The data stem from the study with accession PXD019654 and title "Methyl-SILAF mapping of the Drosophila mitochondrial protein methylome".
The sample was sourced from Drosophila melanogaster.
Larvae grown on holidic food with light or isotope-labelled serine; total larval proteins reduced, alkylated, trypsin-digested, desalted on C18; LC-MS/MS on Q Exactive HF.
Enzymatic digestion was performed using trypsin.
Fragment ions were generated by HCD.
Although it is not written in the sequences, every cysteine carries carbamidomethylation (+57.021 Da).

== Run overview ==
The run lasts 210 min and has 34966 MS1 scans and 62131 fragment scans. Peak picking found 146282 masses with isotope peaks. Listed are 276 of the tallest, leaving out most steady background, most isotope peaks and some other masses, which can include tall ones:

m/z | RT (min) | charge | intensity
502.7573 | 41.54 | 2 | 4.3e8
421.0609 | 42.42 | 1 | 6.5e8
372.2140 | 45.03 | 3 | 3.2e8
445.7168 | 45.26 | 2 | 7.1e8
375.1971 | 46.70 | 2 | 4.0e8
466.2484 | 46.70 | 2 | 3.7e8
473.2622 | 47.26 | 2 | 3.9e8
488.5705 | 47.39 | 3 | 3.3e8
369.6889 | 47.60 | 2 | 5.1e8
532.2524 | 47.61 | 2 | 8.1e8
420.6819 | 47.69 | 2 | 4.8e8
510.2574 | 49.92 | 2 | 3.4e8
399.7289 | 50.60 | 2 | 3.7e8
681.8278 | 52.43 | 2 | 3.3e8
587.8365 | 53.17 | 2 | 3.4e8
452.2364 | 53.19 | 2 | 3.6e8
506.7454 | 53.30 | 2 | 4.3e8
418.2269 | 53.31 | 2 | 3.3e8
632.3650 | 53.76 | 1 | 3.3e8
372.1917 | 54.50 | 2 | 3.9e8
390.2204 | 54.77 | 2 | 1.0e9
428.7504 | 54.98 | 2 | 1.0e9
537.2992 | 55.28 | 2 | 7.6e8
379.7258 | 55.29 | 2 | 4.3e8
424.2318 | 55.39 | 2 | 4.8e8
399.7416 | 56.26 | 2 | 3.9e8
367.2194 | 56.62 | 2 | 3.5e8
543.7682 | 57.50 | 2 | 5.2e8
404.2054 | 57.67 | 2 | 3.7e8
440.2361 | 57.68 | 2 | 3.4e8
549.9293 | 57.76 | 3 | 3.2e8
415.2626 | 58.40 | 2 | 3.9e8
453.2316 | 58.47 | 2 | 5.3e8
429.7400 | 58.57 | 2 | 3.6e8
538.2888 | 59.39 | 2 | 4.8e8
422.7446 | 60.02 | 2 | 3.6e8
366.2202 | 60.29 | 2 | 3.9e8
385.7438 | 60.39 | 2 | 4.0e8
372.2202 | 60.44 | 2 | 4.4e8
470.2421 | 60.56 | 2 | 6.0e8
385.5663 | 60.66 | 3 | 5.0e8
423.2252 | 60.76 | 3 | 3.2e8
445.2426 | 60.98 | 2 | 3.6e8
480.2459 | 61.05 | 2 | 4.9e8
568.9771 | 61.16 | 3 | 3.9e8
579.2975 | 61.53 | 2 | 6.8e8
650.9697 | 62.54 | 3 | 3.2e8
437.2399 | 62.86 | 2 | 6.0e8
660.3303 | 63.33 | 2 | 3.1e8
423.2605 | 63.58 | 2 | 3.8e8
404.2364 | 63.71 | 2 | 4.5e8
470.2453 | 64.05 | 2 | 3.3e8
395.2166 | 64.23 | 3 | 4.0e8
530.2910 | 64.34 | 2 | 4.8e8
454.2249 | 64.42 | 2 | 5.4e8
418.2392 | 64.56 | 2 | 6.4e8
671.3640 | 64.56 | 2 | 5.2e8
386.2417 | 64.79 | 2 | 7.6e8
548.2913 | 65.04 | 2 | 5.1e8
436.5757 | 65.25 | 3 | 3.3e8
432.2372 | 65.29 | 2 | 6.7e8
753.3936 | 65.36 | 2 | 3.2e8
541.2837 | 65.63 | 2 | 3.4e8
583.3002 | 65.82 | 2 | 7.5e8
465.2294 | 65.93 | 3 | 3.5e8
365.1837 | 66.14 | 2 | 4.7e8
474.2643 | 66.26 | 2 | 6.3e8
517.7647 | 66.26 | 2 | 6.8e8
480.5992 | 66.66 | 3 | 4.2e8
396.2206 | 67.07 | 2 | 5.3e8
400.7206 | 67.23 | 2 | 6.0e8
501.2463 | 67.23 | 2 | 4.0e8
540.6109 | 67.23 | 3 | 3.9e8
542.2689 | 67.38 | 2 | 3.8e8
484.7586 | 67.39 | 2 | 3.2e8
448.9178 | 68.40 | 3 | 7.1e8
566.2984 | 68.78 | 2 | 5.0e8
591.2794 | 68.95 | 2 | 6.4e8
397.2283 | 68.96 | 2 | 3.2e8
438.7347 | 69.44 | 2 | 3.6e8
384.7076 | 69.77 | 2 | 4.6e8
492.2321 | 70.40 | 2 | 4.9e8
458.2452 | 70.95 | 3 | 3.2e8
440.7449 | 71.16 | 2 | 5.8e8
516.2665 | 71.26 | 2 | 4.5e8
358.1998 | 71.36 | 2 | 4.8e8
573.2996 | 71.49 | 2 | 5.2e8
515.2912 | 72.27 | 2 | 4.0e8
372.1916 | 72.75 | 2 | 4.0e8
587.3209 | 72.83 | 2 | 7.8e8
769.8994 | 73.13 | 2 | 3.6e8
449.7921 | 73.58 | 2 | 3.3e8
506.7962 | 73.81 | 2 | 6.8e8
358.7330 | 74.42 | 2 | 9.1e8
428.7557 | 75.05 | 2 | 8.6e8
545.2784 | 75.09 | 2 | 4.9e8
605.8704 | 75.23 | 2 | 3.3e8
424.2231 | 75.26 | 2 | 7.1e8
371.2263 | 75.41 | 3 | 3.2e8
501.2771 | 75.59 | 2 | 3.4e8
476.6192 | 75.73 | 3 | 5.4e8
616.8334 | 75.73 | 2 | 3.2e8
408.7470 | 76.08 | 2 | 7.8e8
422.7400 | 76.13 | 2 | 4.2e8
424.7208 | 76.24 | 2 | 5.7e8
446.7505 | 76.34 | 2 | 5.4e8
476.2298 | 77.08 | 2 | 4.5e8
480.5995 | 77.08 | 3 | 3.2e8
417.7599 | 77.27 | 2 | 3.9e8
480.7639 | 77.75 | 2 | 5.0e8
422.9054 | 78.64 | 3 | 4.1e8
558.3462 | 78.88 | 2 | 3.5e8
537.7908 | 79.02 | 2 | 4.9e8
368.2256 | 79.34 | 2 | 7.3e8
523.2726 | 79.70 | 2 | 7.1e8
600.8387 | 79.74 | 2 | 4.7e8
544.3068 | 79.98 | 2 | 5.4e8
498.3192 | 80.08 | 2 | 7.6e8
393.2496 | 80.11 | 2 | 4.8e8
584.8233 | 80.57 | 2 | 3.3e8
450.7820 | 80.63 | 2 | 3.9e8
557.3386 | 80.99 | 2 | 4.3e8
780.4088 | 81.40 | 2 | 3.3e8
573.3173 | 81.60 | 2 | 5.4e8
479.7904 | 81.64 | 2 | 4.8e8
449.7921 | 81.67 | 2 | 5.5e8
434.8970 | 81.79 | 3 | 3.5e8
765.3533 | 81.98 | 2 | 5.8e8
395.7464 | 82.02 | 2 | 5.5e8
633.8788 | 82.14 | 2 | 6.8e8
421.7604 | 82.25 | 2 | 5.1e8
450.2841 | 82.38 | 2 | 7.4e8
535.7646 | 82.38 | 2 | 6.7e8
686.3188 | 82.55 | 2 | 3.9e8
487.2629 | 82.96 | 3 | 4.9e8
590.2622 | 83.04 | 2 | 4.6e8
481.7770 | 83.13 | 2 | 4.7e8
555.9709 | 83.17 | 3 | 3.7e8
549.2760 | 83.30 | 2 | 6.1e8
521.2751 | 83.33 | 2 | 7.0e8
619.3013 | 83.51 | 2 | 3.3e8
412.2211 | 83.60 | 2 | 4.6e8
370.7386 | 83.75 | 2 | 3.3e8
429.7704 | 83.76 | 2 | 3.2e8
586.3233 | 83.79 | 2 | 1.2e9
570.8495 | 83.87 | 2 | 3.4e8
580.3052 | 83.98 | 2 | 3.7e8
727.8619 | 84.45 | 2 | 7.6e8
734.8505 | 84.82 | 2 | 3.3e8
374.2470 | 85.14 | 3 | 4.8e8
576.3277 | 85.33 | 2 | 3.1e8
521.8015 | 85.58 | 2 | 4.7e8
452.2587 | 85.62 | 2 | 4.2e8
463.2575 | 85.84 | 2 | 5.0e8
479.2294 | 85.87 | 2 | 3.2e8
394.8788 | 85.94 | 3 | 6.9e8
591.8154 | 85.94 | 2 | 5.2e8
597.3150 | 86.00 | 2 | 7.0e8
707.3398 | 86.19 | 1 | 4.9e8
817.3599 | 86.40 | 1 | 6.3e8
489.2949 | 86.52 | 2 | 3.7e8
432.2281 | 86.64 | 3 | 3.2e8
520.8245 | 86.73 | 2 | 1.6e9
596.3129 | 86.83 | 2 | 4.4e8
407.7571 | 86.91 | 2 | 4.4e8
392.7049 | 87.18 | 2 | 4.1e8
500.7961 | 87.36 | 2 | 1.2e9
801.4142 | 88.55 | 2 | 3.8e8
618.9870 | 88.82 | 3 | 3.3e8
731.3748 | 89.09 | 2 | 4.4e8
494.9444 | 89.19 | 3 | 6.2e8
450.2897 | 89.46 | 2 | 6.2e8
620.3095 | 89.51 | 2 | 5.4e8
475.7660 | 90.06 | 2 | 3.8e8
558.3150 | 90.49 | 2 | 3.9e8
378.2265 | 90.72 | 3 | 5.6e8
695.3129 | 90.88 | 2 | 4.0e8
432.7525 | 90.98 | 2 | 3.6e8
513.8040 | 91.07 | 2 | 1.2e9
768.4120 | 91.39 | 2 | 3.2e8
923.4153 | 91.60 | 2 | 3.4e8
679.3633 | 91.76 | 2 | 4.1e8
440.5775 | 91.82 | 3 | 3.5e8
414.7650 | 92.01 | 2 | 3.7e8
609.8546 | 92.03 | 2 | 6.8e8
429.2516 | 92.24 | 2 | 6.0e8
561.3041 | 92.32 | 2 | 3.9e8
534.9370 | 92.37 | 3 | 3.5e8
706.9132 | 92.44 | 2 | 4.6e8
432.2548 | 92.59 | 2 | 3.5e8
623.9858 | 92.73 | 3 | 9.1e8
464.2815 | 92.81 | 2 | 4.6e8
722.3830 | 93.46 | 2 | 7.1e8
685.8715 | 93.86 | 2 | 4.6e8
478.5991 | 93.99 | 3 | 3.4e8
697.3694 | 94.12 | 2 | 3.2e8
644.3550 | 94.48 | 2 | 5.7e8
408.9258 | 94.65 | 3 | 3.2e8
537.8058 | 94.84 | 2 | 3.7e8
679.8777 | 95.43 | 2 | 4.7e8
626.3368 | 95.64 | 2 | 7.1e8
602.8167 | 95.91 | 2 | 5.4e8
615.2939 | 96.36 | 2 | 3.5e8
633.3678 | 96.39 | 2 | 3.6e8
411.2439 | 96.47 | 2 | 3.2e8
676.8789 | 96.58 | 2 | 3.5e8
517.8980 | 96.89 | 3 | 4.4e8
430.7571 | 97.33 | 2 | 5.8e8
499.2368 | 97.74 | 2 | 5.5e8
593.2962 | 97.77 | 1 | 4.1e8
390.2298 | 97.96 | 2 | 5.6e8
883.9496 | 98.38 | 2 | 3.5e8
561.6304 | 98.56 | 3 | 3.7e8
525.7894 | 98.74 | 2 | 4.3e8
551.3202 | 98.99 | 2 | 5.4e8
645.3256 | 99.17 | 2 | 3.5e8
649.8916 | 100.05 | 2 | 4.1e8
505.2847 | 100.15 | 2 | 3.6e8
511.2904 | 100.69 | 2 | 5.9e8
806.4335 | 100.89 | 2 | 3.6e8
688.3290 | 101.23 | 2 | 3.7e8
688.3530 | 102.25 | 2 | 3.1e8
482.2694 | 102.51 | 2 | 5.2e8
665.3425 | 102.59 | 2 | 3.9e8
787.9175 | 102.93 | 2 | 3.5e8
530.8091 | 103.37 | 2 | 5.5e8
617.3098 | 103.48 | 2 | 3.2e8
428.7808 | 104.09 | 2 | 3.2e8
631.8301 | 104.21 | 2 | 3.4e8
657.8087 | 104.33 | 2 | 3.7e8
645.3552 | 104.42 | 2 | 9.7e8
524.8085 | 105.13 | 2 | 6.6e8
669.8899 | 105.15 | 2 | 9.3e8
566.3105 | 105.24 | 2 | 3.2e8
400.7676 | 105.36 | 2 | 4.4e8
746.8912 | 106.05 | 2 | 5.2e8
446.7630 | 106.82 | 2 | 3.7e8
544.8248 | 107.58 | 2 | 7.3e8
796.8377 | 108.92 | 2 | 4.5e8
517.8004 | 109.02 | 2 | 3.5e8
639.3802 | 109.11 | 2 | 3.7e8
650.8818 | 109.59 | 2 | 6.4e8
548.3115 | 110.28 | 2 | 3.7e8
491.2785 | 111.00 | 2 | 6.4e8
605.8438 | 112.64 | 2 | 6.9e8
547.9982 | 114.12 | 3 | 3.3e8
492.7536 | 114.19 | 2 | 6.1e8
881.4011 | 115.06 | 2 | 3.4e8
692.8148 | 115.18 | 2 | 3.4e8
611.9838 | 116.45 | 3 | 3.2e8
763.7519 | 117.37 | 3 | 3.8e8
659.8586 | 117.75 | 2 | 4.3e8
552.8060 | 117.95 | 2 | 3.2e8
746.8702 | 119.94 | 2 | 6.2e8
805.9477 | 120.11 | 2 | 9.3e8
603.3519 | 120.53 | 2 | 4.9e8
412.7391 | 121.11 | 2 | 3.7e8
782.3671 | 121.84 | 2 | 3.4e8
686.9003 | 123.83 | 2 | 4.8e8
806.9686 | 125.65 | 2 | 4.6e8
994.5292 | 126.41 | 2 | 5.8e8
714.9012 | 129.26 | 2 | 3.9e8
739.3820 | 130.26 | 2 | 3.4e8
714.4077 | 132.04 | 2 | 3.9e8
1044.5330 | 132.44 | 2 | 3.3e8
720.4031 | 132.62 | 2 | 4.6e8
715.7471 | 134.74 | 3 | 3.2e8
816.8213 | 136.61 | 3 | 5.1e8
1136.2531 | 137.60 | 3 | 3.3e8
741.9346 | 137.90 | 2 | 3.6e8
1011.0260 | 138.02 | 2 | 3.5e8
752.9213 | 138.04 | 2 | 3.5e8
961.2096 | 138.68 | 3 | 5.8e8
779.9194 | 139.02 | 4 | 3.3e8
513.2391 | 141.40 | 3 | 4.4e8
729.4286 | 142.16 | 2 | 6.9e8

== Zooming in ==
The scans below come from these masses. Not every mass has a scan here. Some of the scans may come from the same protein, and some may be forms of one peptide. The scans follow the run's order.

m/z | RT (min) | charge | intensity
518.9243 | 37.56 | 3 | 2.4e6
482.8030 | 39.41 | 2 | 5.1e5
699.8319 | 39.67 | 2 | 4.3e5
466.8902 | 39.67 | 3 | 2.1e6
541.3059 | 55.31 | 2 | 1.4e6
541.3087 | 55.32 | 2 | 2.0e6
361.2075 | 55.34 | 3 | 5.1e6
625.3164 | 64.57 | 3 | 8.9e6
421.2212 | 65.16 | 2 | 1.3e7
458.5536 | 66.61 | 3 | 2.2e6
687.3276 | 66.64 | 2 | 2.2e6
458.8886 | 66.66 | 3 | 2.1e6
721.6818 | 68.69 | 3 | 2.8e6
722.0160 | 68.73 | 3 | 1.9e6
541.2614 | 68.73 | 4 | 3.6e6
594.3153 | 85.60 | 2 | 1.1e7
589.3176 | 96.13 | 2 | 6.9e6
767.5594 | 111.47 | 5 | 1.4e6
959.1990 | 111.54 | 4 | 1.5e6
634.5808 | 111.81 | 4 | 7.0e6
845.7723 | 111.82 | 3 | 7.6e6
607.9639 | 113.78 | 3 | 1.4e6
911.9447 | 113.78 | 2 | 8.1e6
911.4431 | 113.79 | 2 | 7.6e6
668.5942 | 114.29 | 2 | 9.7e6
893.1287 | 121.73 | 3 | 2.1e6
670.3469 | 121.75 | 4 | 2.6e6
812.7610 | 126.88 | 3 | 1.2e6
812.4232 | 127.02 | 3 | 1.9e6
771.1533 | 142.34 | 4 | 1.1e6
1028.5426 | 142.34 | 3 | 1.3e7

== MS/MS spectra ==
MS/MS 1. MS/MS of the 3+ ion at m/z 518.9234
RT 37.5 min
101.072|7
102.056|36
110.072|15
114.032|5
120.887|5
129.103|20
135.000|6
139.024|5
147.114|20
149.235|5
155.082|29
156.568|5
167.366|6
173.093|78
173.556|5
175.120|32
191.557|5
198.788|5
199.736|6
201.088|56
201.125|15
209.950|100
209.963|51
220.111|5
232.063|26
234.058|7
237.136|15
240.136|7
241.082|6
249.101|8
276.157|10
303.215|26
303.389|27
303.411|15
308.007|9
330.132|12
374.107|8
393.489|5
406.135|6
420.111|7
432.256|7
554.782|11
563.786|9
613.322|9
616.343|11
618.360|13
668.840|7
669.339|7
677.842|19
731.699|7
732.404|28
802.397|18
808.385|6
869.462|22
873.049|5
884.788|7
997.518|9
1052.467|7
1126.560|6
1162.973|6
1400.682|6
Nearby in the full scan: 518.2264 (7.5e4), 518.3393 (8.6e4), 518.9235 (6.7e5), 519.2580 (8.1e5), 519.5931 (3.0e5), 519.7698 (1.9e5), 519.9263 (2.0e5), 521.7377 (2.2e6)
Peak assignments: 175.120 [y1] | 303.215 [y2] | 432.256 [y3] | 618.360 [y5] | 732.404 [y6] | 869.462 [y7] | 997.518 [y8] | 1126.560 [y9] | 563.786 [y9(2+)] | 613.322 [y10(2+)] | 677.842 [y11(2+)] | 201.088 [b2] | 330.132 [b3] | 554.782 [y9-H2O(2+)] | 668.840 [y11-H2O(2+)] | 173.093 [a2] | 101.072 [immonium Q] | 102.056 [immonium E] | 110.072 [immonium H] | 669.339 [y11-H2O(2+) 13C]
Hits:
  AEEVEQHNSVEKR 99%

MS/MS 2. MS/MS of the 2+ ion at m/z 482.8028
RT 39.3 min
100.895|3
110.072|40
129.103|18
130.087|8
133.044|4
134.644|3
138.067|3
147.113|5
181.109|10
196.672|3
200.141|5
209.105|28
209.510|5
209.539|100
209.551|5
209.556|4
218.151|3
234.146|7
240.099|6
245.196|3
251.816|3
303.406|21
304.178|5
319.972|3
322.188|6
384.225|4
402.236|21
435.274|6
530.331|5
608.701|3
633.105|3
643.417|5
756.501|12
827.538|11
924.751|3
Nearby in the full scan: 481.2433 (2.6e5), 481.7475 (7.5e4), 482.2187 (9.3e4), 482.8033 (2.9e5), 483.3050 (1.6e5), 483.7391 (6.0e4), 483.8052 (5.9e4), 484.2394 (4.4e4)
Peak assignments: 147.113 [y1] | 234.146 [y2] | 402.236 [y4] | 530.331 [y5] | 643.417 [y6] | 756.501 [y7] | 827.538 [y8] | 209.105 [b2] | 322.188 [b3] | 435.274 [b4] | 129.103 [y1-H2O] | 130.087 [y1-NH3] | 384.225 [y4-H2O] | 304.178 [b3-H2O] | 181.109 [a2] | 110.072 [immonium H]
Hits:
  HALLKPASK 99%

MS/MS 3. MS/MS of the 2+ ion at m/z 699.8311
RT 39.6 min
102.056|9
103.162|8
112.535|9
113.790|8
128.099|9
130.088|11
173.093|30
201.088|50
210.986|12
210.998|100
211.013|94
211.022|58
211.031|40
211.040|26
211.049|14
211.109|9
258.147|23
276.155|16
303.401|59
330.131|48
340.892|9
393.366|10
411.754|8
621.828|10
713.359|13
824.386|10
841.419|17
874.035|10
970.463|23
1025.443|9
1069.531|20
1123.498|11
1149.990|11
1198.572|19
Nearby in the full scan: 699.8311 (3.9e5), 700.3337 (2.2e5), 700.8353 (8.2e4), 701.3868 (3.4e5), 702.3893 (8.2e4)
Compared with scan 1, this peptide measures about 156.10 Da lighter. Shared peaks include that scan's b2 and b3. Moved by the same mass: scan 1's y3 to 276.155 (y2 here), y7 to 713.359 (y6 here), y8 to 841.419 (y7 here), y9 to 970.463 (y8 here).
Peak assignments: 276.155 [y2] | 713.359 [y6] | 841.419 [y7] | 970.463 [y8] | 1069.531 [y9] | 1198.572 [y10] | 201.088 [b2] | 330.131 [b3] | 1123.498 [b10] | 130.088 [y1-NH3] | 258.147 [y2-H2O] | 824.386 [y7-NH3] | 173.093 [a2] | 102.056 [immonium E]
Hits:
  AEEVEQHNSVEK 99%

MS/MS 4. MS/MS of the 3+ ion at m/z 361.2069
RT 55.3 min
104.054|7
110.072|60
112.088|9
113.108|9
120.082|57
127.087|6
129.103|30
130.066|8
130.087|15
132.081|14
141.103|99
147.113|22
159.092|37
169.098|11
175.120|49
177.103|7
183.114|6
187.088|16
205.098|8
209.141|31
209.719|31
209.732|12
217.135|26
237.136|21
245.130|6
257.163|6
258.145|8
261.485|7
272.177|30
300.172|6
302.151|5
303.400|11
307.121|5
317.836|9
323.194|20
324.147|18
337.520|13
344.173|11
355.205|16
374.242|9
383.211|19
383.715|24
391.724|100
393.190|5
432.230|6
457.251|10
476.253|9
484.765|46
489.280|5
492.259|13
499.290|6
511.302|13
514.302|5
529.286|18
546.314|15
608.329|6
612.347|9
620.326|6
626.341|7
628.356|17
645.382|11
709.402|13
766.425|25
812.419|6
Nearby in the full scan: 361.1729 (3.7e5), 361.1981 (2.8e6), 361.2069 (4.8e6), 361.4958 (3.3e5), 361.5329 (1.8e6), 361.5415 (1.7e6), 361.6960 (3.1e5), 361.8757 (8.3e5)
Peak assignments: 175.120 [y1] | 546.314 [y4] | 645.382 [y5] | 323.194 [y5(2+)] | 391.724 [y6(2+)] | 261.485 [y6(3+)] | 484.765 [y7(2+)] | 300.172 [b2] | 529.286 [y4-NH3] | 628.356 [y5-NH3] | 383.211 [y6-NH3(2+)] | 476.253 [y7-NH3(2+)] | 272.177 [a2] | 355.205 [p-H2O(3+)] | 110.072 [immonium H] | 112.088 [immonium R-NH3] | 159.092 [immonium W]
Hits:
  LWHVTNRR 90%
Likely also present: APFGPTHVQK (3+), giving 147.113 [y1] | 169.098 [b2] | 374.242 [y3] | 511.302 [y4] | 612.347 [y5] | 709.402 [y6] | 766.425 [y7]

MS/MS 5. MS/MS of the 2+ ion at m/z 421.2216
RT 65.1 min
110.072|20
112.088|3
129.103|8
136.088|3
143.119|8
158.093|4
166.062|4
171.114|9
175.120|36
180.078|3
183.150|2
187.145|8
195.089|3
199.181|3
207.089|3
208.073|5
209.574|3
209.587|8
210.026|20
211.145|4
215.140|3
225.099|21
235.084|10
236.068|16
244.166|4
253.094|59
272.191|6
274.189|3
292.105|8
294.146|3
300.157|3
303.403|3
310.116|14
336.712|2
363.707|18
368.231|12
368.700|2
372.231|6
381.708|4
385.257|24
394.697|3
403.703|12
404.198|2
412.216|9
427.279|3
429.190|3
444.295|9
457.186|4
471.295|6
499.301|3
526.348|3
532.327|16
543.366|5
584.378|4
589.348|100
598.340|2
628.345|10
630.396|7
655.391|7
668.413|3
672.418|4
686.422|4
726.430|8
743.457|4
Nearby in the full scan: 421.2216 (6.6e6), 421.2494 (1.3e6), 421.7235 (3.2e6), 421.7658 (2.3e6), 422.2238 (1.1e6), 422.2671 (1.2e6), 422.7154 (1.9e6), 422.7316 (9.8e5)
Peak assignments: 175.120 [y1] | 385.257 [y3] | 532.327 [y4] | 589.348 [y5] | 363.707 [y6(2+)] | 253.094 [b2] | 310.116 [b3] | 457.186 [b4] | 158.093 [y1-NH3] | 368.231 [y3-NH3] | 235.084 [b2-H2O] | 292.105 [b3-H2O] | 225.099 [a2] | 429.190 [a4] | 412.216 [p-H2O(2+)] | 183.150 [int PI-CO] | 195.089 [int HG] | 211.145 [int PI] | 110.072 [immonium H] | 112.088 [immonium R-NH3]
Hits:
  DHGFPIR 99%

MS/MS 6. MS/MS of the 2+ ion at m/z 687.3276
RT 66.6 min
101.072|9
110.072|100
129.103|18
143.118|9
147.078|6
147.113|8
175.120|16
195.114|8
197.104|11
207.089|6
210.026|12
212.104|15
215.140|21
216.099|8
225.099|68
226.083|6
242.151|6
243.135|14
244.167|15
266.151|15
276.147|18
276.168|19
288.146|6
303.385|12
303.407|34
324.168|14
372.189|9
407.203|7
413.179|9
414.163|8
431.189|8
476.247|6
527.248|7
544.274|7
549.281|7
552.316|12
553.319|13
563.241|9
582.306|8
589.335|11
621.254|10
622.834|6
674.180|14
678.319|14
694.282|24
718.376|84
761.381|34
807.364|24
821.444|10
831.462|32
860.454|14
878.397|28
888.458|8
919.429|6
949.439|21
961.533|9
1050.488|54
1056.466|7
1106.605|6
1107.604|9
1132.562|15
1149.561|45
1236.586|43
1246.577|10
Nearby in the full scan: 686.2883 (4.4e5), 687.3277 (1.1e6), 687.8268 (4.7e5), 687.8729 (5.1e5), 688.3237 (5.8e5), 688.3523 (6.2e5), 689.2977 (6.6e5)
Peak assignments: 175.120 [y1] | 563.241 [y5] | 694.282 [y6] | 807.364 [y7] | 878.397 [y8] | 949.439 [y9] | 1050.488 [y10] | 1149.561 [y11] | 1236.586 [y12] | 225.099 [b2] | 324.168 [b3] | 431.189 [y8-NH3(2+)] | 207.089 [b2-H2O] | 407.203 [b4-H2O] | 549.281 [b6-H2O] | 197.104 [a2] | 678.319 [p-H2O(2+)] | 110.072 [immonium H]
Hits:
  HSVTAAIMCGGNR 99%

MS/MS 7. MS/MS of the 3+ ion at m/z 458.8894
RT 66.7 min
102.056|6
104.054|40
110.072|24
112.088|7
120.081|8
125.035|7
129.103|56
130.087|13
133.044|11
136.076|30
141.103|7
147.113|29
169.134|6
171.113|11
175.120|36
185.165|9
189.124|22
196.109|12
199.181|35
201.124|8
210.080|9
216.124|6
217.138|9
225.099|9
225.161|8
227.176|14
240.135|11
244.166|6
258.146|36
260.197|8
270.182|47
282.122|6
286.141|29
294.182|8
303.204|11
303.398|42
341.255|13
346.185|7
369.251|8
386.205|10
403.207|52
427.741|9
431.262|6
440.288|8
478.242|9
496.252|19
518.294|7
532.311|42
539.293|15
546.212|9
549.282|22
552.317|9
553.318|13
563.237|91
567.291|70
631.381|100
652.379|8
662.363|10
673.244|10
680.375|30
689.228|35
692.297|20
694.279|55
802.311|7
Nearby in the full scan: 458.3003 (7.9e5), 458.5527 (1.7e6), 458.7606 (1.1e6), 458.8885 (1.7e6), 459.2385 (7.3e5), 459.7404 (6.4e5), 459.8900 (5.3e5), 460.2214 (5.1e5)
Peak assignments: 175.120 [y1] | 346.185 [y3] | 403.207 [y4] | 563.237 [y5] | 282.122 [y5(2+)] | 694.279 [y6] | 225.099 [b2] | 496.252 [b5] | 567.291 [b6] | 680.375 [b7] | 546.212 [y5-NH3] | 478.242 [b5-H2O] | 549.282 [b6-H2O] | 662.363 [b7-H2O] | 539.293 [a6] | 652.379 [a7] | 104.054 [immonium M] | 110.072 [immonium H] | 112.088 [immonium R-NH3] | 133.044 [immonium C(cam)]
Hits:
  HSVTAAIMCGGNR with an M+1 precursor 99%

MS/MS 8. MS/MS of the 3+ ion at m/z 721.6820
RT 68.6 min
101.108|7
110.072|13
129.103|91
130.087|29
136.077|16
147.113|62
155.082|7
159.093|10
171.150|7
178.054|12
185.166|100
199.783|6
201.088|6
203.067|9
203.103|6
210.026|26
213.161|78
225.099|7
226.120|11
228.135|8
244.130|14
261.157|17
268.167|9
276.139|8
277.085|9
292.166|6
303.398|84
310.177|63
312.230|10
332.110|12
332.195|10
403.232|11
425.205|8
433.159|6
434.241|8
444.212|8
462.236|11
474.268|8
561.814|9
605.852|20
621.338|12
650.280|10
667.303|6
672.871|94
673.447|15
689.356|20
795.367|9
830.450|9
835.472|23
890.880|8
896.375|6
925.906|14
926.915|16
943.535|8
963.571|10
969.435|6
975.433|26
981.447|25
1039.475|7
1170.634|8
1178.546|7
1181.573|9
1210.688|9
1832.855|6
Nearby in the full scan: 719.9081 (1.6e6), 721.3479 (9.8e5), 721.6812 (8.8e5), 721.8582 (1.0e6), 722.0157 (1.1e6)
Peak assignments: 147.113 [y1] | 310.177 [y2] | 425.205 [y3] | 667.303 [y5] | 795.367 [y6] | 981.447 [y7] | 925.906 [y15(2+)] | 975.433 [y16(2+)] | 213.161 [b2] | 312.230 [b3] | 129.103 [y1-H2O] | 130.087 [y1-NH3] | 292.166 [y2-H2O] | 650.280 [y5-NH3] | 185.166 [a2] | 203.067 [int SD] | 225.099 [int SH] | 244.130 [int DK] | 332.110 [int ESD] | 444.212 [int ADKE] | 101.108 [immonium K] | 110.072 [immonium H] | 136.077 [immonium Y] | 159.093 [immonium W]
Hits:
  IVVADKESDSHWQQNDYK with an M+1 precursor 90%

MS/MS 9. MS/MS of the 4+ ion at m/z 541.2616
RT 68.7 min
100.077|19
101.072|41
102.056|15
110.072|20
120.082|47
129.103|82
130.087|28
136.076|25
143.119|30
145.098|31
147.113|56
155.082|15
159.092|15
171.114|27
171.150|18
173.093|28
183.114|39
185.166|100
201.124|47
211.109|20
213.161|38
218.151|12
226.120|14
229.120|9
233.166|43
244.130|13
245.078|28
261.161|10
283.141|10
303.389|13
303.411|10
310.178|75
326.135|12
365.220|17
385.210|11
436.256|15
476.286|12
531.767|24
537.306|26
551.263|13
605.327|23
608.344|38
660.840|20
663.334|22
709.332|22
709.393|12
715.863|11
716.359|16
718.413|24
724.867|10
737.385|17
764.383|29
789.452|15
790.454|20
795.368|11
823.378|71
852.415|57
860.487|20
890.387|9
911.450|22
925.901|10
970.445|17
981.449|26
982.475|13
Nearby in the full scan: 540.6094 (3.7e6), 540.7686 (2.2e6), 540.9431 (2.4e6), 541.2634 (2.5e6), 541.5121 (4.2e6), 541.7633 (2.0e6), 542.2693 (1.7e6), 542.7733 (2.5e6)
Peak assignments: 147.113 [y1] | 310.178 [y2] | 795.368 [y6] | 981.449 [y7] | 890.387 [y14(2+)] | 925.901 [y15(2+)] | 213.161 [b2] | 129.103 [y1-H2O] | 130.087 [y1-NH3] | 185.166 [a2] | 385.210 [int VVAD] | 101.072 [immonium Q] | 102.056 [immonium E] | 110.072 [immonium H] | 136.076 [immonium Y] | 159.092 [immonium W]
Hits:
  IVVADKESDSHWQQNDYK 90%
Likely also present: ATQAEMQAALESNKK (3+), giving 173.093 [b2] | 476.286 [y4] | 605.327 [y5] | 718.413 [y6] | 789.452 [y7] | 860.487 [y8]

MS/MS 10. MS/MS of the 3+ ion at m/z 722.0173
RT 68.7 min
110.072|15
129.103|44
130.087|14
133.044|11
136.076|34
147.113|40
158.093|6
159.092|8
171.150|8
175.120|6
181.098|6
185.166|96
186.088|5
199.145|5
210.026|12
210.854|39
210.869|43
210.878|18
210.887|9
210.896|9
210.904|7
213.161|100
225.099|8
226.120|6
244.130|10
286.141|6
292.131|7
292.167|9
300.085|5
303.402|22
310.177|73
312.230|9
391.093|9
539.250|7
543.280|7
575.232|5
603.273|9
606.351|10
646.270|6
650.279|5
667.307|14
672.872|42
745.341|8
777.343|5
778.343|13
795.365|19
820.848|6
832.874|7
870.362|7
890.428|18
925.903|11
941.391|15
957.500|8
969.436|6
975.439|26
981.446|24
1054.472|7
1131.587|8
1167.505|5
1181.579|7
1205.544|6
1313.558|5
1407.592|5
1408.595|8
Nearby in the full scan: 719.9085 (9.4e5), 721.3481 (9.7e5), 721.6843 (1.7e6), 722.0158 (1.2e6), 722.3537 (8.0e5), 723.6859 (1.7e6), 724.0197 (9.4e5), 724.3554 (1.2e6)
Peak assignments: 147.113 [y1] | 310.177 [y2] | 539.250 [y4] | 667.307 [y5] | 795.365 [y6] | 981.446 [y7] | 1205.544 [y9] | 603.273 [y9(2+)] | 1407.592 [y11] | 832.874 [y13(2+)] | 925.903 [y15(2+)] | 975.439 [y16(2+)] | 213.161 [b2] | 312.230 [b3] | 957.500 [b9] | 1181.579 [b11] | 129.103 [y1-H2O] | 130.087 [y1-NH3] | 292.167 [y2-H2O] | 650.279 [y5-NH3] | 778.343 [y6-NH3] | 185.166 [a2] | 171.150 [int VV-CO] | 199.145 [int VV] | 225.099 [int SH] | 244.130 [int DK] | 286.141 [int VAD] | 110.072 [immonium H] | 136.076 [immonium Y] | 159.092 [immonium W] | 1408.595 [y11 13C]
Hits:
  IVVADKESDSHWQQNDYK with an M+2 precursor 99%

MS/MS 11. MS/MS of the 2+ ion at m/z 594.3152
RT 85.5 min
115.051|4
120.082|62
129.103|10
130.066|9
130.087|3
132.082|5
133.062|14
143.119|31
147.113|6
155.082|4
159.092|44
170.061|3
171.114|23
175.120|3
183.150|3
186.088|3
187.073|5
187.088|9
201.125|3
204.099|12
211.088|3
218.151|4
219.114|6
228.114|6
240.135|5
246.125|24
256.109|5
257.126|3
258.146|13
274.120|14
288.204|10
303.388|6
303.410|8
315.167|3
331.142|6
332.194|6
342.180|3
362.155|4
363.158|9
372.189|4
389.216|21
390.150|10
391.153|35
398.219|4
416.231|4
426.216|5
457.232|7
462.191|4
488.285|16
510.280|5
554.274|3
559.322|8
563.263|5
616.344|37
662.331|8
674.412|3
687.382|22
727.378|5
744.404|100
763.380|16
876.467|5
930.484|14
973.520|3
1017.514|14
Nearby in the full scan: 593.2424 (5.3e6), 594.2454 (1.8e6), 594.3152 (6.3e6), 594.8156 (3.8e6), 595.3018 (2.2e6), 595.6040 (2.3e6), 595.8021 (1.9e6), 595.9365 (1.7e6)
Peak assignments: 147.113 [y1] | 218.151 [y2] | 332.194 [y3] | 389.216 [y4] | 488.285 [y5] | 559.322 [y6] | 616.344 [y7] | 687.382 [y8] | 744.404 [y9] | 930.484 [y10] | 1017.514 [y11] | 171.114 [b2] | 258.146 [b3] | 129.103 [y1-H2O] | 130.087 [y1-NH3] | 201.125 [y2-NH3] | 315.167 [y3-NH3] | 372.189 [y4-NH3] | 727.378 [y9-NH3] | 457.232 [y10-NH3(2+)] | 240.135 [b3-H2O] | 426.216 [b4-H2O] | 554.274 [b6-H2O] | 143.119 [a2] | 186.088 [int NA] | 246.125 [int SW-CO] | 256.109 [int SW-H2O] | 257.126 [int GAGA] | 274.120 [int SW] | 331.142 [int SWG] | 342.180 [int AVGN] | 159.092 [immonium W]
Hits:
  GLSWGAGAVGNAK 99%
Likely also present: TGGPLTVCDIR (2+), giving 175.120 [y1] | 288.204 [y2] | 563.263 [y4] | 662.331 [y5] | 763.380 [y6] | 876.467 [y7] | 973.520 [y8]

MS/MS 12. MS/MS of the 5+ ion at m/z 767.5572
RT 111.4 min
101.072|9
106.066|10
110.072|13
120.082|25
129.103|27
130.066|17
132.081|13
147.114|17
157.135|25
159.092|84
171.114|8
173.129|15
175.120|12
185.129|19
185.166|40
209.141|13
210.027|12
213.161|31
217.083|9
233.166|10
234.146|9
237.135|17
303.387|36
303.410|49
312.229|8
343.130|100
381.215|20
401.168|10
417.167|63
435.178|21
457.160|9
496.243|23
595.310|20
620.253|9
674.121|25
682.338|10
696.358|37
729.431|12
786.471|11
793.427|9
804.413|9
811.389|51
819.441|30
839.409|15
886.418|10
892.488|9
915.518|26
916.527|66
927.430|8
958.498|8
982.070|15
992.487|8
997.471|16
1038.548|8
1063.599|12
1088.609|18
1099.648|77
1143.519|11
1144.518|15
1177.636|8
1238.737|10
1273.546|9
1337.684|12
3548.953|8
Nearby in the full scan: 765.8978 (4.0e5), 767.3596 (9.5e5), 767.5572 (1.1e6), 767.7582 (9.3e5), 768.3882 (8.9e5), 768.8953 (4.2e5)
Peak assignments: 147.114 [y1] | 234.146 [y2] | 381.215 [y3] | 496.243 [y4] | 595.310 [y5] | 696.358 [y6] | 811.389 [y7] | 997.471 [y8] | 213.161 [b2] | 312.229 [b3] | 927.430 [b16(2+)] | 129.103 [y1-H2O] | 185.166 [a2] | 401.168 [int PSTD] | 101.072 [immonium Q] | 110.072 [immonium H] | 120.082 [immonium F] | 159.092 [immonium W]
Hits:
  IVVADKESDSHWQQN[+0.9840]DYKGFSPSTDWDTVDFSK with an M+1 precursor 50%
  IVVADKESDSHWQQNDYKGFSPSTDWDTVDFSK with an M+2 precursor 15%
  IVVADKESDSHWQ[+0.9840]QNDYKGFSPSTDWDTVDFSK with an M+1 precursor 15%
  IVVADKESDSHWQQ[+0.9840]NDYKGFSPSTDWDTVDFSK with an M+1 precursor 10%
The 1 Da shift has two readings: isotope or deamidation.

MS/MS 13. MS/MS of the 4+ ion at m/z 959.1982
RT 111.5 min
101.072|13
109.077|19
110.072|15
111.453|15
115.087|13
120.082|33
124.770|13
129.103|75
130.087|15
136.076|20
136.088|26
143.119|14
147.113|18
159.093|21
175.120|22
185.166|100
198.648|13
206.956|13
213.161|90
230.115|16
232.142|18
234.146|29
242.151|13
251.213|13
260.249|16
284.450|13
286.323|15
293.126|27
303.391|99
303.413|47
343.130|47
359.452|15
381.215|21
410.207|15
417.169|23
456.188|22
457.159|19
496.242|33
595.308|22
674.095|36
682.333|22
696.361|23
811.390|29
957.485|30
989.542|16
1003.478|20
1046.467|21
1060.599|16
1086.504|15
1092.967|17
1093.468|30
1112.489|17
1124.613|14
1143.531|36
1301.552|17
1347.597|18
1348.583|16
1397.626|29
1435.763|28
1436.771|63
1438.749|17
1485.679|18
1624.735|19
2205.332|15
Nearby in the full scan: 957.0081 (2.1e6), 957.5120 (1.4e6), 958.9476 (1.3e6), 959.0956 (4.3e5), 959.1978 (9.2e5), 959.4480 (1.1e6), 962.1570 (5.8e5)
Peak assignments: 147.113 [y1] | 234.146 [y2] | 381.215 [y3] | 496.242 [y4] | 595.308 [y5] | 696.361 [y6] | 811.390 [y7] | 1112.489 [y9] | 1397.626 [y12] | 213.161 [b2] | 957.485 [b9] | 129.103 [y1-H2O] | 130.087 [y1-NH3] | 185.166 [a2] | 101.072 [immonium Q] | 110.072 [immonium H] | 120.082 [immonium F] | 136.076 [immonium Y] | 159.093 [immonium W]
Hits:
  IVVADKESDSHWQQNDYKGFSPSTDWDTVDFSK with an M+2 precursor 85%

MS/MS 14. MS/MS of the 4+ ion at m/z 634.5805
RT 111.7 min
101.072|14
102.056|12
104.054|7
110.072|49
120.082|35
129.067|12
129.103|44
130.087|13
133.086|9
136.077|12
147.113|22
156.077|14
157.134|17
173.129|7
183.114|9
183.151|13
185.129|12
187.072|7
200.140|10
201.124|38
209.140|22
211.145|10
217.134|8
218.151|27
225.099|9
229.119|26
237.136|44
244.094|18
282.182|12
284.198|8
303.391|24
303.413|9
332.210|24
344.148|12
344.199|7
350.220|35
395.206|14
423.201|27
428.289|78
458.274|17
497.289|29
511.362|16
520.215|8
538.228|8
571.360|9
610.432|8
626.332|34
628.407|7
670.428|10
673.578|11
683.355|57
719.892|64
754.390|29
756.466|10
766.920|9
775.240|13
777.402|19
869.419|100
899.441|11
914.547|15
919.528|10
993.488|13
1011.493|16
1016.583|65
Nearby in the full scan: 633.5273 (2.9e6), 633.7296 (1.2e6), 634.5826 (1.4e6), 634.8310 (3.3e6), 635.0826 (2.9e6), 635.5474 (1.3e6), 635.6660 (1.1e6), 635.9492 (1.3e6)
Peak assignments: 147.113 [y1] | 218.151 [y2] | 428.289 [y4] | 628.407 [y6] | 756.466 [y8] | 919.528 [y9] | 1016.583 [y10] | 719.892 [y14(2+)] | 777.402 [y15(2+)] | 237.136 [b2] | 350.220 [b3] | 497.289 [b4] | 626.332 [b5] | 683.355 [b6] | 754.390 [b7] | 869.419 [b8] | 129.103 [y1-H2O] | 130.087 [y1-NH3] | 200.140 [y2-H2O] | 201.124 [y2-NH3] | 1011.493 [y20-NH3(2+)] | 332.210 [b3-H2O] | 209.140 [a2] | 101.072 [int GA-CO] | 129.067 [int GA] | 157.134 [int LA-CO] | 183.151 [int IP-CO] | 185.129 [int LA] | 187.072 [int EG] | 211.145 [int IP] | 225.099 [int SH] | 229.119 [int DL] | 244.094 [int GAD] | 282.182 [int PLA] | 344.148 [int DLD] | 423.201 [int PTSH] | 102.056 [immonium E] | 110.072 [immonium H] | 120.082 [immonium F] | 136.077 [immonium Y]
Hits:
  HVIFEGADLDPTSHPYGASIPLAK 99%

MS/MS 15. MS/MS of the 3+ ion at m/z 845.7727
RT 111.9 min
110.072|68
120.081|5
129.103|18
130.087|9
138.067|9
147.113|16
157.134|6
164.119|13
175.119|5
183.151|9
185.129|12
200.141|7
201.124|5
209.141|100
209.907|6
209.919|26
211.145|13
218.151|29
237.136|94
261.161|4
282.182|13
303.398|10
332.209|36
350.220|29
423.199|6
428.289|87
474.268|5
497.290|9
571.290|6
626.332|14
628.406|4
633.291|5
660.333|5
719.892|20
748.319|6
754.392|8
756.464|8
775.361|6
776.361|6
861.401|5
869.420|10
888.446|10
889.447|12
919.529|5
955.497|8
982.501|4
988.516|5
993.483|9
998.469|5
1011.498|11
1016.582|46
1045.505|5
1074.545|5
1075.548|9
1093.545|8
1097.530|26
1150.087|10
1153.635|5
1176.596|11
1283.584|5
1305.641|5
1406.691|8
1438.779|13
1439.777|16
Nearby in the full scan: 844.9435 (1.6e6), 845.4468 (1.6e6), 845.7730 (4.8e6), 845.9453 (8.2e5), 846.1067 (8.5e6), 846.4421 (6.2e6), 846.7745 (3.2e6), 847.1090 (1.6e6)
The same neutral mass as scan 14, at another charge and at about the same time. Shared peaks include scan 14's y1, y2, y4, y6, y8, y9, y10 and y14(2+).
Peak assignments: 147.113 [y1] | 218.151 [y2] | 428.289 [y4] | 628.406 [y6] | 756.464 [y8] | 919.529 [y9] | 1016.582 [y10] | 1153.635 [y11] | 1438.779 [y14] | 719.892 [y14(2+)] | 955.497 [y19(2+)] | 1093.545 [y21(2+)] | 1150.087 [y22(2+)] | 237.136 [b2] | 350.220 [b3] | 497.290 [b4] | 626.332 [b5] | 754.392 [b7] | 869.420 [b8] | 982.501 [b9] | 1097.530 [b10] | 129.103 [y1-H2O] | 130.087 [y1-NH3] | 200.141 [y2-H2O] | 201.124 [y2-NH3] | 1011.498 [y20-NH3(2+)] | 332.209 [b3-H2O] | 1045.505 [b20-H2O(2+)] | 209.141 [a2] | 157.134 [int LA-CO] | 183.151 [int IP-CO] | 185.129 [int LA] | 211.145 [int IP] | 261.161 [int IF] | 282.182 [int PLA] | 423.199 [int PTSH] | 110.072 [immonium H] | 120.081 [immonium F] | 1439.777 [y14 13C]
Hits:
  HVIFEGADLDPTSHPYGASIPLAK 99%

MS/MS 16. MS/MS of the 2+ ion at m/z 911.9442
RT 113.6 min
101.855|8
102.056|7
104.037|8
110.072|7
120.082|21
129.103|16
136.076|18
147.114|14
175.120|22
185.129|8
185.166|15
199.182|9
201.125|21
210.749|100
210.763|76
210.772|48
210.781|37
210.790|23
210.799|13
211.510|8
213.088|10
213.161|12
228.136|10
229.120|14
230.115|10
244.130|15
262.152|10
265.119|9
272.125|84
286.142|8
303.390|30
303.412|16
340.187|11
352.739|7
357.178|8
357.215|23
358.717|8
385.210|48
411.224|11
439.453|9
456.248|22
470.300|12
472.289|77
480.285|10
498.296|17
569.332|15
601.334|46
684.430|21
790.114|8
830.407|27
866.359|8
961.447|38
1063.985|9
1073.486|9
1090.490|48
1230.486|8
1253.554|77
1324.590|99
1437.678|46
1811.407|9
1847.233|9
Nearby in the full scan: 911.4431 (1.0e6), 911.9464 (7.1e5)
Peak assignments: 175.120 [y1] | 262.152 [y2] | 472.289 [y4] | 601.334 [y5] | 830.407 [y7] | 961.447 [y8] | 1090.490 [y9] | 1253.554 [y10] | 1324.590 [y11] | 1437.678 [y12] | 272.125 [b3] | 385.210 [b4] | 498.296 [b5] | 569.332 [b6] | 480.285 [b5-H2O] | 244.130 [a3] | 357.215 [a4] | 470.300 [a5] | 185.129 [int LA] | 185.166 [int VI-CO] | 201.125 [int LS] | 213.161 [int VI] | 340.187 [int EPL] | 102.056 [immonium E] | 136.076 [immonium Y]
Hits:
  GDVILAYEMNDEPLSR with an M+1 precursor 99%

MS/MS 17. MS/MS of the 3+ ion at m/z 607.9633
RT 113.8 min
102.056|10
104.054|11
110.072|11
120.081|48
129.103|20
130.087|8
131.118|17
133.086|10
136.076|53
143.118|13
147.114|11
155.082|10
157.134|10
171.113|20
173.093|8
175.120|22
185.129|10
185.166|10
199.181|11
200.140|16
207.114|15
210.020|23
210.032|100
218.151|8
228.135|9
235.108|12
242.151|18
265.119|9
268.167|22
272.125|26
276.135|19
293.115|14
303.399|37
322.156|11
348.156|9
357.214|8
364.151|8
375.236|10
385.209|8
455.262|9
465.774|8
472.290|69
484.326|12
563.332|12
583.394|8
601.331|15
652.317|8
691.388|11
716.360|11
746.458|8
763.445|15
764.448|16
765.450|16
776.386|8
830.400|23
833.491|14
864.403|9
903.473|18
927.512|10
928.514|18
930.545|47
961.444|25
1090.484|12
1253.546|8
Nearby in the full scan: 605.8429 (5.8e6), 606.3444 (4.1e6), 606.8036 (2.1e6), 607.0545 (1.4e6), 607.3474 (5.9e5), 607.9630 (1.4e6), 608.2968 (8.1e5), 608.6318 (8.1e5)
Peak assignments: 175.120 [y1] | 375.236 [y3] | 472.290 [y4] | 601.331 [y5] | 716.360 [y6] | 830.400 [y7] | 961.444 [y8] | 1090.484 [y9] | 1253.546 [y10] | 272.125 [b3] | 385.209 [b4] | 455.262 [y4-NH3] | 228.135 [y4-NH3(2+)] | 357.214 [a4] | 364.151 [int AYE] | 102.056 [immonium E] | 104.054 [immonium M] | 136.076 [immonium Y]
Hits:
  GDVILAYEMNDEPLSR 99%

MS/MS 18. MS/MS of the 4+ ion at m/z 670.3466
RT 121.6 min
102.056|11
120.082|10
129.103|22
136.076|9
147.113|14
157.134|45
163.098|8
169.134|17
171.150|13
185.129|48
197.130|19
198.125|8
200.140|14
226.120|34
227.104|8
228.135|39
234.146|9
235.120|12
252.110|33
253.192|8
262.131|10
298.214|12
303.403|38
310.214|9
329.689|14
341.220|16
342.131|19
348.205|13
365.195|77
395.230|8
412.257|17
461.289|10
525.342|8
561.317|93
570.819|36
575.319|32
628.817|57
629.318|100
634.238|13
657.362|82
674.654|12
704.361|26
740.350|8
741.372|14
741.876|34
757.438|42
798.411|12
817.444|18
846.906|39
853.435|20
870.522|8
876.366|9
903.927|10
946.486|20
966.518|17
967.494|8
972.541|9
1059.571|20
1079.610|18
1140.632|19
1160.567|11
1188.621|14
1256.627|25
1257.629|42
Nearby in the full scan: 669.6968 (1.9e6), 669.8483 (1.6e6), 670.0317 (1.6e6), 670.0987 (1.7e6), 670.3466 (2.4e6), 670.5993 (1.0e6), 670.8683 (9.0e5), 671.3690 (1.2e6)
Peak assignments: 147.113 [y1] | 575.319 [y6] | 704.361 [y7] | 817.444 [y8] | 946.486 [y9] | 1059.571 [y10] | 1188.621 [y11] | 846.906 [y15(2+)] | 903.927 [y16(2+)] | 252.110 [b2] | 365.195 [b3] | 561.317 [b5] | 329.689 [b6(2+)] | 757.438 [b7] | 870.522 [b8] | 129.103 [y1-H2O] | 1256.627 [b23-H2O(2+)] | 310.214 [int LPV] | 342.131 [int PED] | 348.205 [int HLP] | 634.238 [int PEDYE] | 102.056 [immonium E] | 136.076 [immonium Y]
Hits:
  NHLPVPVINPEDYELEIEGGAKDK with an M+2 precursor 98%

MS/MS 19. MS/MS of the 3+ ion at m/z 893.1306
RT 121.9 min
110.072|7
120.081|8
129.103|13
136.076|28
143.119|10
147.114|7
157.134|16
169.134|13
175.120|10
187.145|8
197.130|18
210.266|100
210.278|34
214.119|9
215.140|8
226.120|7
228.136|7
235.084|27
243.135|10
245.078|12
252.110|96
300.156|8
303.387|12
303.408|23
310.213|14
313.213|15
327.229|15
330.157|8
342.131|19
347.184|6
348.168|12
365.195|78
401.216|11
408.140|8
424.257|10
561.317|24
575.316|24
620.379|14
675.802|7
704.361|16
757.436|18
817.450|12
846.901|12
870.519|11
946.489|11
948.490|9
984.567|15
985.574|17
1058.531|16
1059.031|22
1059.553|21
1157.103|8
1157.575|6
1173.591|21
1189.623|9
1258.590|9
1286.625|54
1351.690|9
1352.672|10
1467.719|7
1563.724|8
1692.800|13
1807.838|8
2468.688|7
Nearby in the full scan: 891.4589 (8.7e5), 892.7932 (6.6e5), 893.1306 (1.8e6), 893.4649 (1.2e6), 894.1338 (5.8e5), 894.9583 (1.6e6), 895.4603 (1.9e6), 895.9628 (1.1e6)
Peak assignments: 147.114 [y1] | 575.316 [y6] | 704.361 [y7] | 817.450 [y8] | 946.489 [y9] | 1351.690 [y12] | 1692.800 [y15] | 846.901 [y15(2+)] | 1058.531 [y19(2+)] | 252.110 [b2] | 365.195 [b3] | 561.317 [b5] | 757.436 [b7] | 870.519 [b8] | 984.567 [b9] | 129.103 [y1-H2O] | 235.084 [b2-NH3] | 347.184 [b3-H2O] | 348.168 [b3-NH3] | 169.134 [int PV-CO] | 197.130 [int PV] | 215.140 [int EL-CO] | 228.136 [int IN] | 243.135 [int EL] | 245.078 [int ED] | 300.156 [int IEG] | 310.213 [int LPV] | 342.131 [int PED] | 408.140 [int EDY] | 424.257 [int PVIN] | 620.379 [int PVPVIN] | 110.072 [immonium H] | 136.076 [immonium Y] | 985.574 [b9 13C] | 1059.031 [y19(2+) 13C]
Hits:
  NHLPVPVINPEDYELEIEGGAKDK with an M+1 precursor 99%

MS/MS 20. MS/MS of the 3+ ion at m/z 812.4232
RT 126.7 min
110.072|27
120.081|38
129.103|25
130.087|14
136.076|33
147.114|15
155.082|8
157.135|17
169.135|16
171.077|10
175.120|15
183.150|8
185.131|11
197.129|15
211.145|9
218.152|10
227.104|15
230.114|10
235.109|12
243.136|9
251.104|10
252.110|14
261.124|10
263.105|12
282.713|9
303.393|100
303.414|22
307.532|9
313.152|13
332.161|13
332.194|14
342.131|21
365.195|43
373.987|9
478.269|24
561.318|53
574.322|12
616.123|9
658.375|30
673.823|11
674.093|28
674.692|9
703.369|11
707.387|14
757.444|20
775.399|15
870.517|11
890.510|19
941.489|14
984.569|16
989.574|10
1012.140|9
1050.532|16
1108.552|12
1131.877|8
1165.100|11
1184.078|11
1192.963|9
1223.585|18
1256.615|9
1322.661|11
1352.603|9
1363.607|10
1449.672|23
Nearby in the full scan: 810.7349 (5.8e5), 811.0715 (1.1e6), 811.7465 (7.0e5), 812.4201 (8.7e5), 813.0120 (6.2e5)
Peak assignments: 147.114 [y1] | 218.152 [y2] | 332.194 [y4] | 574.322 [y6] | 703.369 [y7] | 1108.552 [y10] | 1223.585 [y11] | 1449.672 [y13] | 252.110 [b2] | 365.195 [b3] | 561.318 [b5] | 658.375 [b6] | 757.444 [b7] | 870.517 [b8] | 984.569 [b9] | 129.103 [y1-H2O] | 130.087 [y1-NH3] | 342.131 [int PED] | 110.072 [immonium H] | 136.076 [immonium Y]
Hits:
  NHLPVPVINPEDYELEIEGGAK with an M+2 precursor 99%

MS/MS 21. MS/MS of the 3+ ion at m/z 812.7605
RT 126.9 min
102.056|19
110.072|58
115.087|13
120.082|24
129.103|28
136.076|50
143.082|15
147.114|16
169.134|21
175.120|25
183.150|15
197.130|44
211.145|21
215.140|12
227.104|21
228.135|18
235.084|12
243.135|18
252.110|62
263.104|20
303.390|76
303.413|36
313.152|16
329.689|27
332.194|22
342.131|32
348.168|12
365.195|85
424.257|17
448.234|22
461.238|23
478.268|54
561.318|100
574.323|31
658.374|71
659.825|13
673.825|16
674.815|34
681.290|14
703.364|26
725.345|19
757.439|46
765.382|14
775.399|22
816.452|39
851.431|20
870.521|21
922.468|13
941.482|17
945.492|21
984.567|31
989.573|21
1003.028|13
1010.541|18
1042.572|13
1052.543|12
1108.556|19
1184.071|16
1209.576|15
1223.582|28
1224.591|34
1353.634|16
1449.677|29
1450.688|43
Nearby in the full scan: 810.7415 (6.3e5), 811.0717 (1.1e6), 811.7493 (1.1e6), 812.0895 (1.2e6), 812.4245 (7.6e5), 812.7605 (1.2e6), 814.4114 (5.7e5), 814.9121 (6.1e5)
Peak assignments: 147.114 [y1] | 332.194 [y4] | 461.238 [y5] | 574.323 [y6] | 703.364 [y7] | 816.452 [y8] | 945.492 [y9] | 1108.556 [y10] | 1223.582 [y11] | 1449.677 [y13] | 725.345 [y13(2+)] | 252.110 [b2] | 365.195 [b3] | 561.318 [b5] | 658.374 [b6] | 329.689 [b6(2+)] | 757.439 [b7] | 870.521 [b8] | 984.567 [b9] | 129.103 [y1-H2O] | 235.084 [b2-NH3] | 348.168 [b3-NH3] | 169.134 [int PV-CO] | 183.150 [int LP-CO] | 197.130 [int PV] | 211.145 [int LP] | 215.140 [int EL-CO] | 227.104 [int PE] | 228.135 [int IN] | 243.135 [int EL] | 342.131 [int PED] | 424.257 [int PVIN] | 102.056 [immonium E] | 110.072 [immonium H] | 136.076 [immonium Y] | 1224.591 [y11 13C] | 1450.688 [y13 13C]
Hits:
  NHLPVPVINPEDYELEIEGGAK with an M+3 precursor 90%

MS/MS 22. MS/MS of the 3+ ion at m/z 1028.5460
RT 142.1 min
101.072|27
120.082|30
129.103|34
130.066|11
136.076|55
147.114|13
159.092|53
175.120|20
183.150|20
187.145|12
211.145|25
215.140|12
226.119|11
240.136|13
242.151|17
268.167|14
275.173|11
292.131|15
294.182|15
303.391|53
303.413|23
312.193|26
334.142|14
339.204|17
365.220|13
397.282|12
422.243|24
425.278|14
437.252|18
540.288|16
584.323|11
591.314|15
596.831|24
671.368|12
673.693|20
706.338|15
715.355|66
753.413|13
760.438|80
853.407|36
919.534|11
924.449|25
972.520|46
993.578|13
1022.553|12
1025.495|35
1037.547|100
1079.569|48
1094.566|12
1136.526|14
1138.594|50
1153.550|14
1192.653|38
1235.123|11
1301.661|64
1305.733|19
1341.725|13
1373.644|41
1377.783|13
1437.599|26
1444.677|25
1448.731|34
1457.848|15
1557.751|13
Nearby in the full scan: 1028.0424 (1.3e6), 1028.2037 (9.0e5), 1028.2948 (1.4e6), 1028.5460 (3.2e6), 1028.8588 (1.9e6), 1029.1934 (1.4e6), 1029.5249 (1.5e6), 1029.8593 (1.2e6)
Peak assignments: 175.120 [y1] | 437.252 [y3] | 584.323 [y4] | 1037.547 [y8] | 1138.594 [y9] | 1301.661 [y10] | 1448.731 [y11] | 715.355 [b6] | 1022.553 [b9] | 1079.569 [b10] | 540.288 [b10(2+)] | 1192.653 [b11] | 596.831 [b11(2+)] | 1305.733 [b12] | 753.413 [b14(2+)] | 183.150 [int PI-CO] | 211.145 [int PI] | 268.167 [int PIG] | 365.220 [int PPIG] | 397.282 [int IGLL] | 101.072 [immonium Q] | 120.082 [immonium F] | 136.076 [immonium Y]
Hits:
  RPFNAEPPIGLLAEQFYTPNELFYVR with an M+2 precursor 98%

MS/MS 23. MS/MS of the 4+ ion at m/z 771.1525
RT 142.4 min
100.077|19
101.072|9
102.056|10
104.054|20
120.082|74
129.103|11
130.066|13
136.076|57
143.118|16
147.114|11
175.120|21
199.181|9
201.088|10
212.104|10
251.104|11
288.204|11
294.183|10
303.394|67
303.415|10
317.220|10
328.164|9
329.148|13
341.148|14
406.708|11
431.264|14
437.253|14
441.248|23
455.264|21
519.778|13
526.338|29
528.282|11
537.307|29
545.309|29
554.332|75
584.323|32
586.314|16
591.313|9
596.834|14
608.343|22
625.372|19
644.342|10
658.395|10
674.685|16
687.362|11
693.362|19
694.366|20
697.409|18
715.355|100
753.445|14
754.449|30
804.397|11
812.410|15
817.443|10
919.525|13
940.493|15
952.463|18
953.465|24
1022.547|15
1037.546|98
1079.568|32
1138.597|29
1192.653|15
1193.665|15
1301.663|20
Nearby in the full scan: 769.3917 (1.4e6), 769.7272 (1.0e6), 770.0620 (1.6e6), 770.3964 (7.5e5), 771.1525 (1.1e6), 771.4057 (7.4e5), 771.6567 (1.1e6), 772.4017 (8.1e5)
Peak assignments: 175.120 [y1] | 437.253 [y3] | 584.323 [y4] | 697.409 [y5] | 940.493 [y7] | 1037.546 [y8] | 1138.597 [y9] | 1301.663 [y10] | 586.314 [b5] | 715.355 [b6] | 812.410 [b7] | 406.708 [b7(2+)] | 1022.547 [b9] | 1079.568 [b10] | 1192.653 [b11] | 596.834 [b11(2+)] | 817.443 [b15(2+)] | 687.362 [a6] | 201.088 [int AE] | 212.104 [int PN] | 329.148 [int AEQ] | 341.148 [int PNE] | 101.072 [immonium Q] | 102.056 [immonium E] | 120.082 [immonium F] | 136.076 [immonium Y] | 1193.665 [b11 13C]
Hits:
  RPFNAEPPIGLLAEQFYTPNELFYVR 99%

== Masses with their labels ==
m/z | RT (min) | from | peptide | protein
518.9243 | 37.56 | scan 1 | AEEVEQHNSVEKR | shop
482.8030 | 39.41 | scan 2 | HALLKPASK | shop
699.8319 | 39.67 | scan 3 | AEEVEQHNSVEK | shop
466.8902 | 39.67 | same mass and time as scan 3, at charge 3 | AEEVEQHNSVEK | shop
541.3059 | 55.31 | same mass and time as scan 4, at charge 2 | LWHVTNRR | shop
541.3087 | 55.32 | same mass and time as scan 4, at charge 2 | LWHVTNRR | shop
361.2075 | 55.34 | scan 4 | LWHVTNRR | shop
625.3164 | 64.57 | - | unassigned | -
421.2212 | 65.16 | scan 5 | DHGFPIR | shop
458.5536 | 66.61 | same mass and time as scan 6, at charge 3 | HSVTAAIMCGGNR | shop
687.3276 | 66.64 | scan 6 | HSVTAAIMCGGNR | shop
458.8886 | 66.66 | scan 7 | HSVTAAIMCGGNR with an M+1 precursor | shop
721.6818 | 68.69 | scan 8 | IVVADKESDSHWQQNDYK with an M+1 precursor | shop
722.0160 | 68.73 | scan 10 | IVVADKESDSHWQQNDYK with an M+2 precursor | shop
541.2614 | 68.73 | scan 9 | IVVADKESDSHWQQNDYK | shop
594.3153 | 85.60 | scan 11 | GLSWGAGAVGNAK | shop
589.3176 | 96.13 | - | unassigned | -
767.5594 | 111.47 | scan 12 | IVVADKESDSHWQQN[+0.9840]DYKGFSPSTDWDTVDFSK with an M+1 precursor (uncertain) | shop
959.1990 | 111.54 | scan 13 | IVVADKESDSHWQQNDYKGFSPSTDWDTVDFSK with an M+2 precursor | shop
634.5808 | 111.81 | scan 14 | HVIFEGADLDPTSHPYGASIPLAK | shop
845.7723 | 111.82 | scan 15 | HVIFEGADLDPTSHPYGASIPLAK | shop
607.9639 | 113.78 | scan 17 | GDVILAYEMNDEPLSR | shop
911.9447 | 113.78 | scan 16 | GDVILAYEMNDEPLSR with an M+1 precursor | shop
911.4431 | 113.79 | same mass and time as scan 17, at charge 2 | GDVILAYEMNDEPLSR | shop
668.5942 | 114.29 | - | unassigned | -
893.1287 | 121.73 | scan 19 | NHLPVPVINPEDYELEIEGGAKDK with an M+1 precursor | shop
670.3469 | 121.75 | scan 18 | NHLPVPVINPEDYELEIEGGAKDK with an M+2 precursor | shop
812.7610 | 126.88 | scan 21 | NHLPVPVINPEDYELEIEGGAK with an M+3 precursor | shop
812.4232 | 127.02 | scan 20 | NHLPVPVINPEDYELEIEGGAK with an M+2 precursor | shop
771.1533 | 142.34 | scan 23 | RPFNAEPPIGLLAEQFYTPNELFYVR | shop
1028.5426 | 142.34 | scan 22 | RPFNAEPPIGLLAEQFYTPNELFYVR with an M+2 precursor | shop

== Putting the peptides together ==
- Scans 1, 2, 3, 4, 5, 6, 7, 8, 9, 10, 11, 12, 13, 14, 15, 16, 17, 18, 19, 20, 21, 22 and 23: 14 peptides of Sulfite oxidase, mitochondrial (shop, Q9VWP4). These scans cover residues 99-106, 113-125, 208-266, 279-291, 303-315, 337-360, 366-388 and 406-438 of its 573 residues.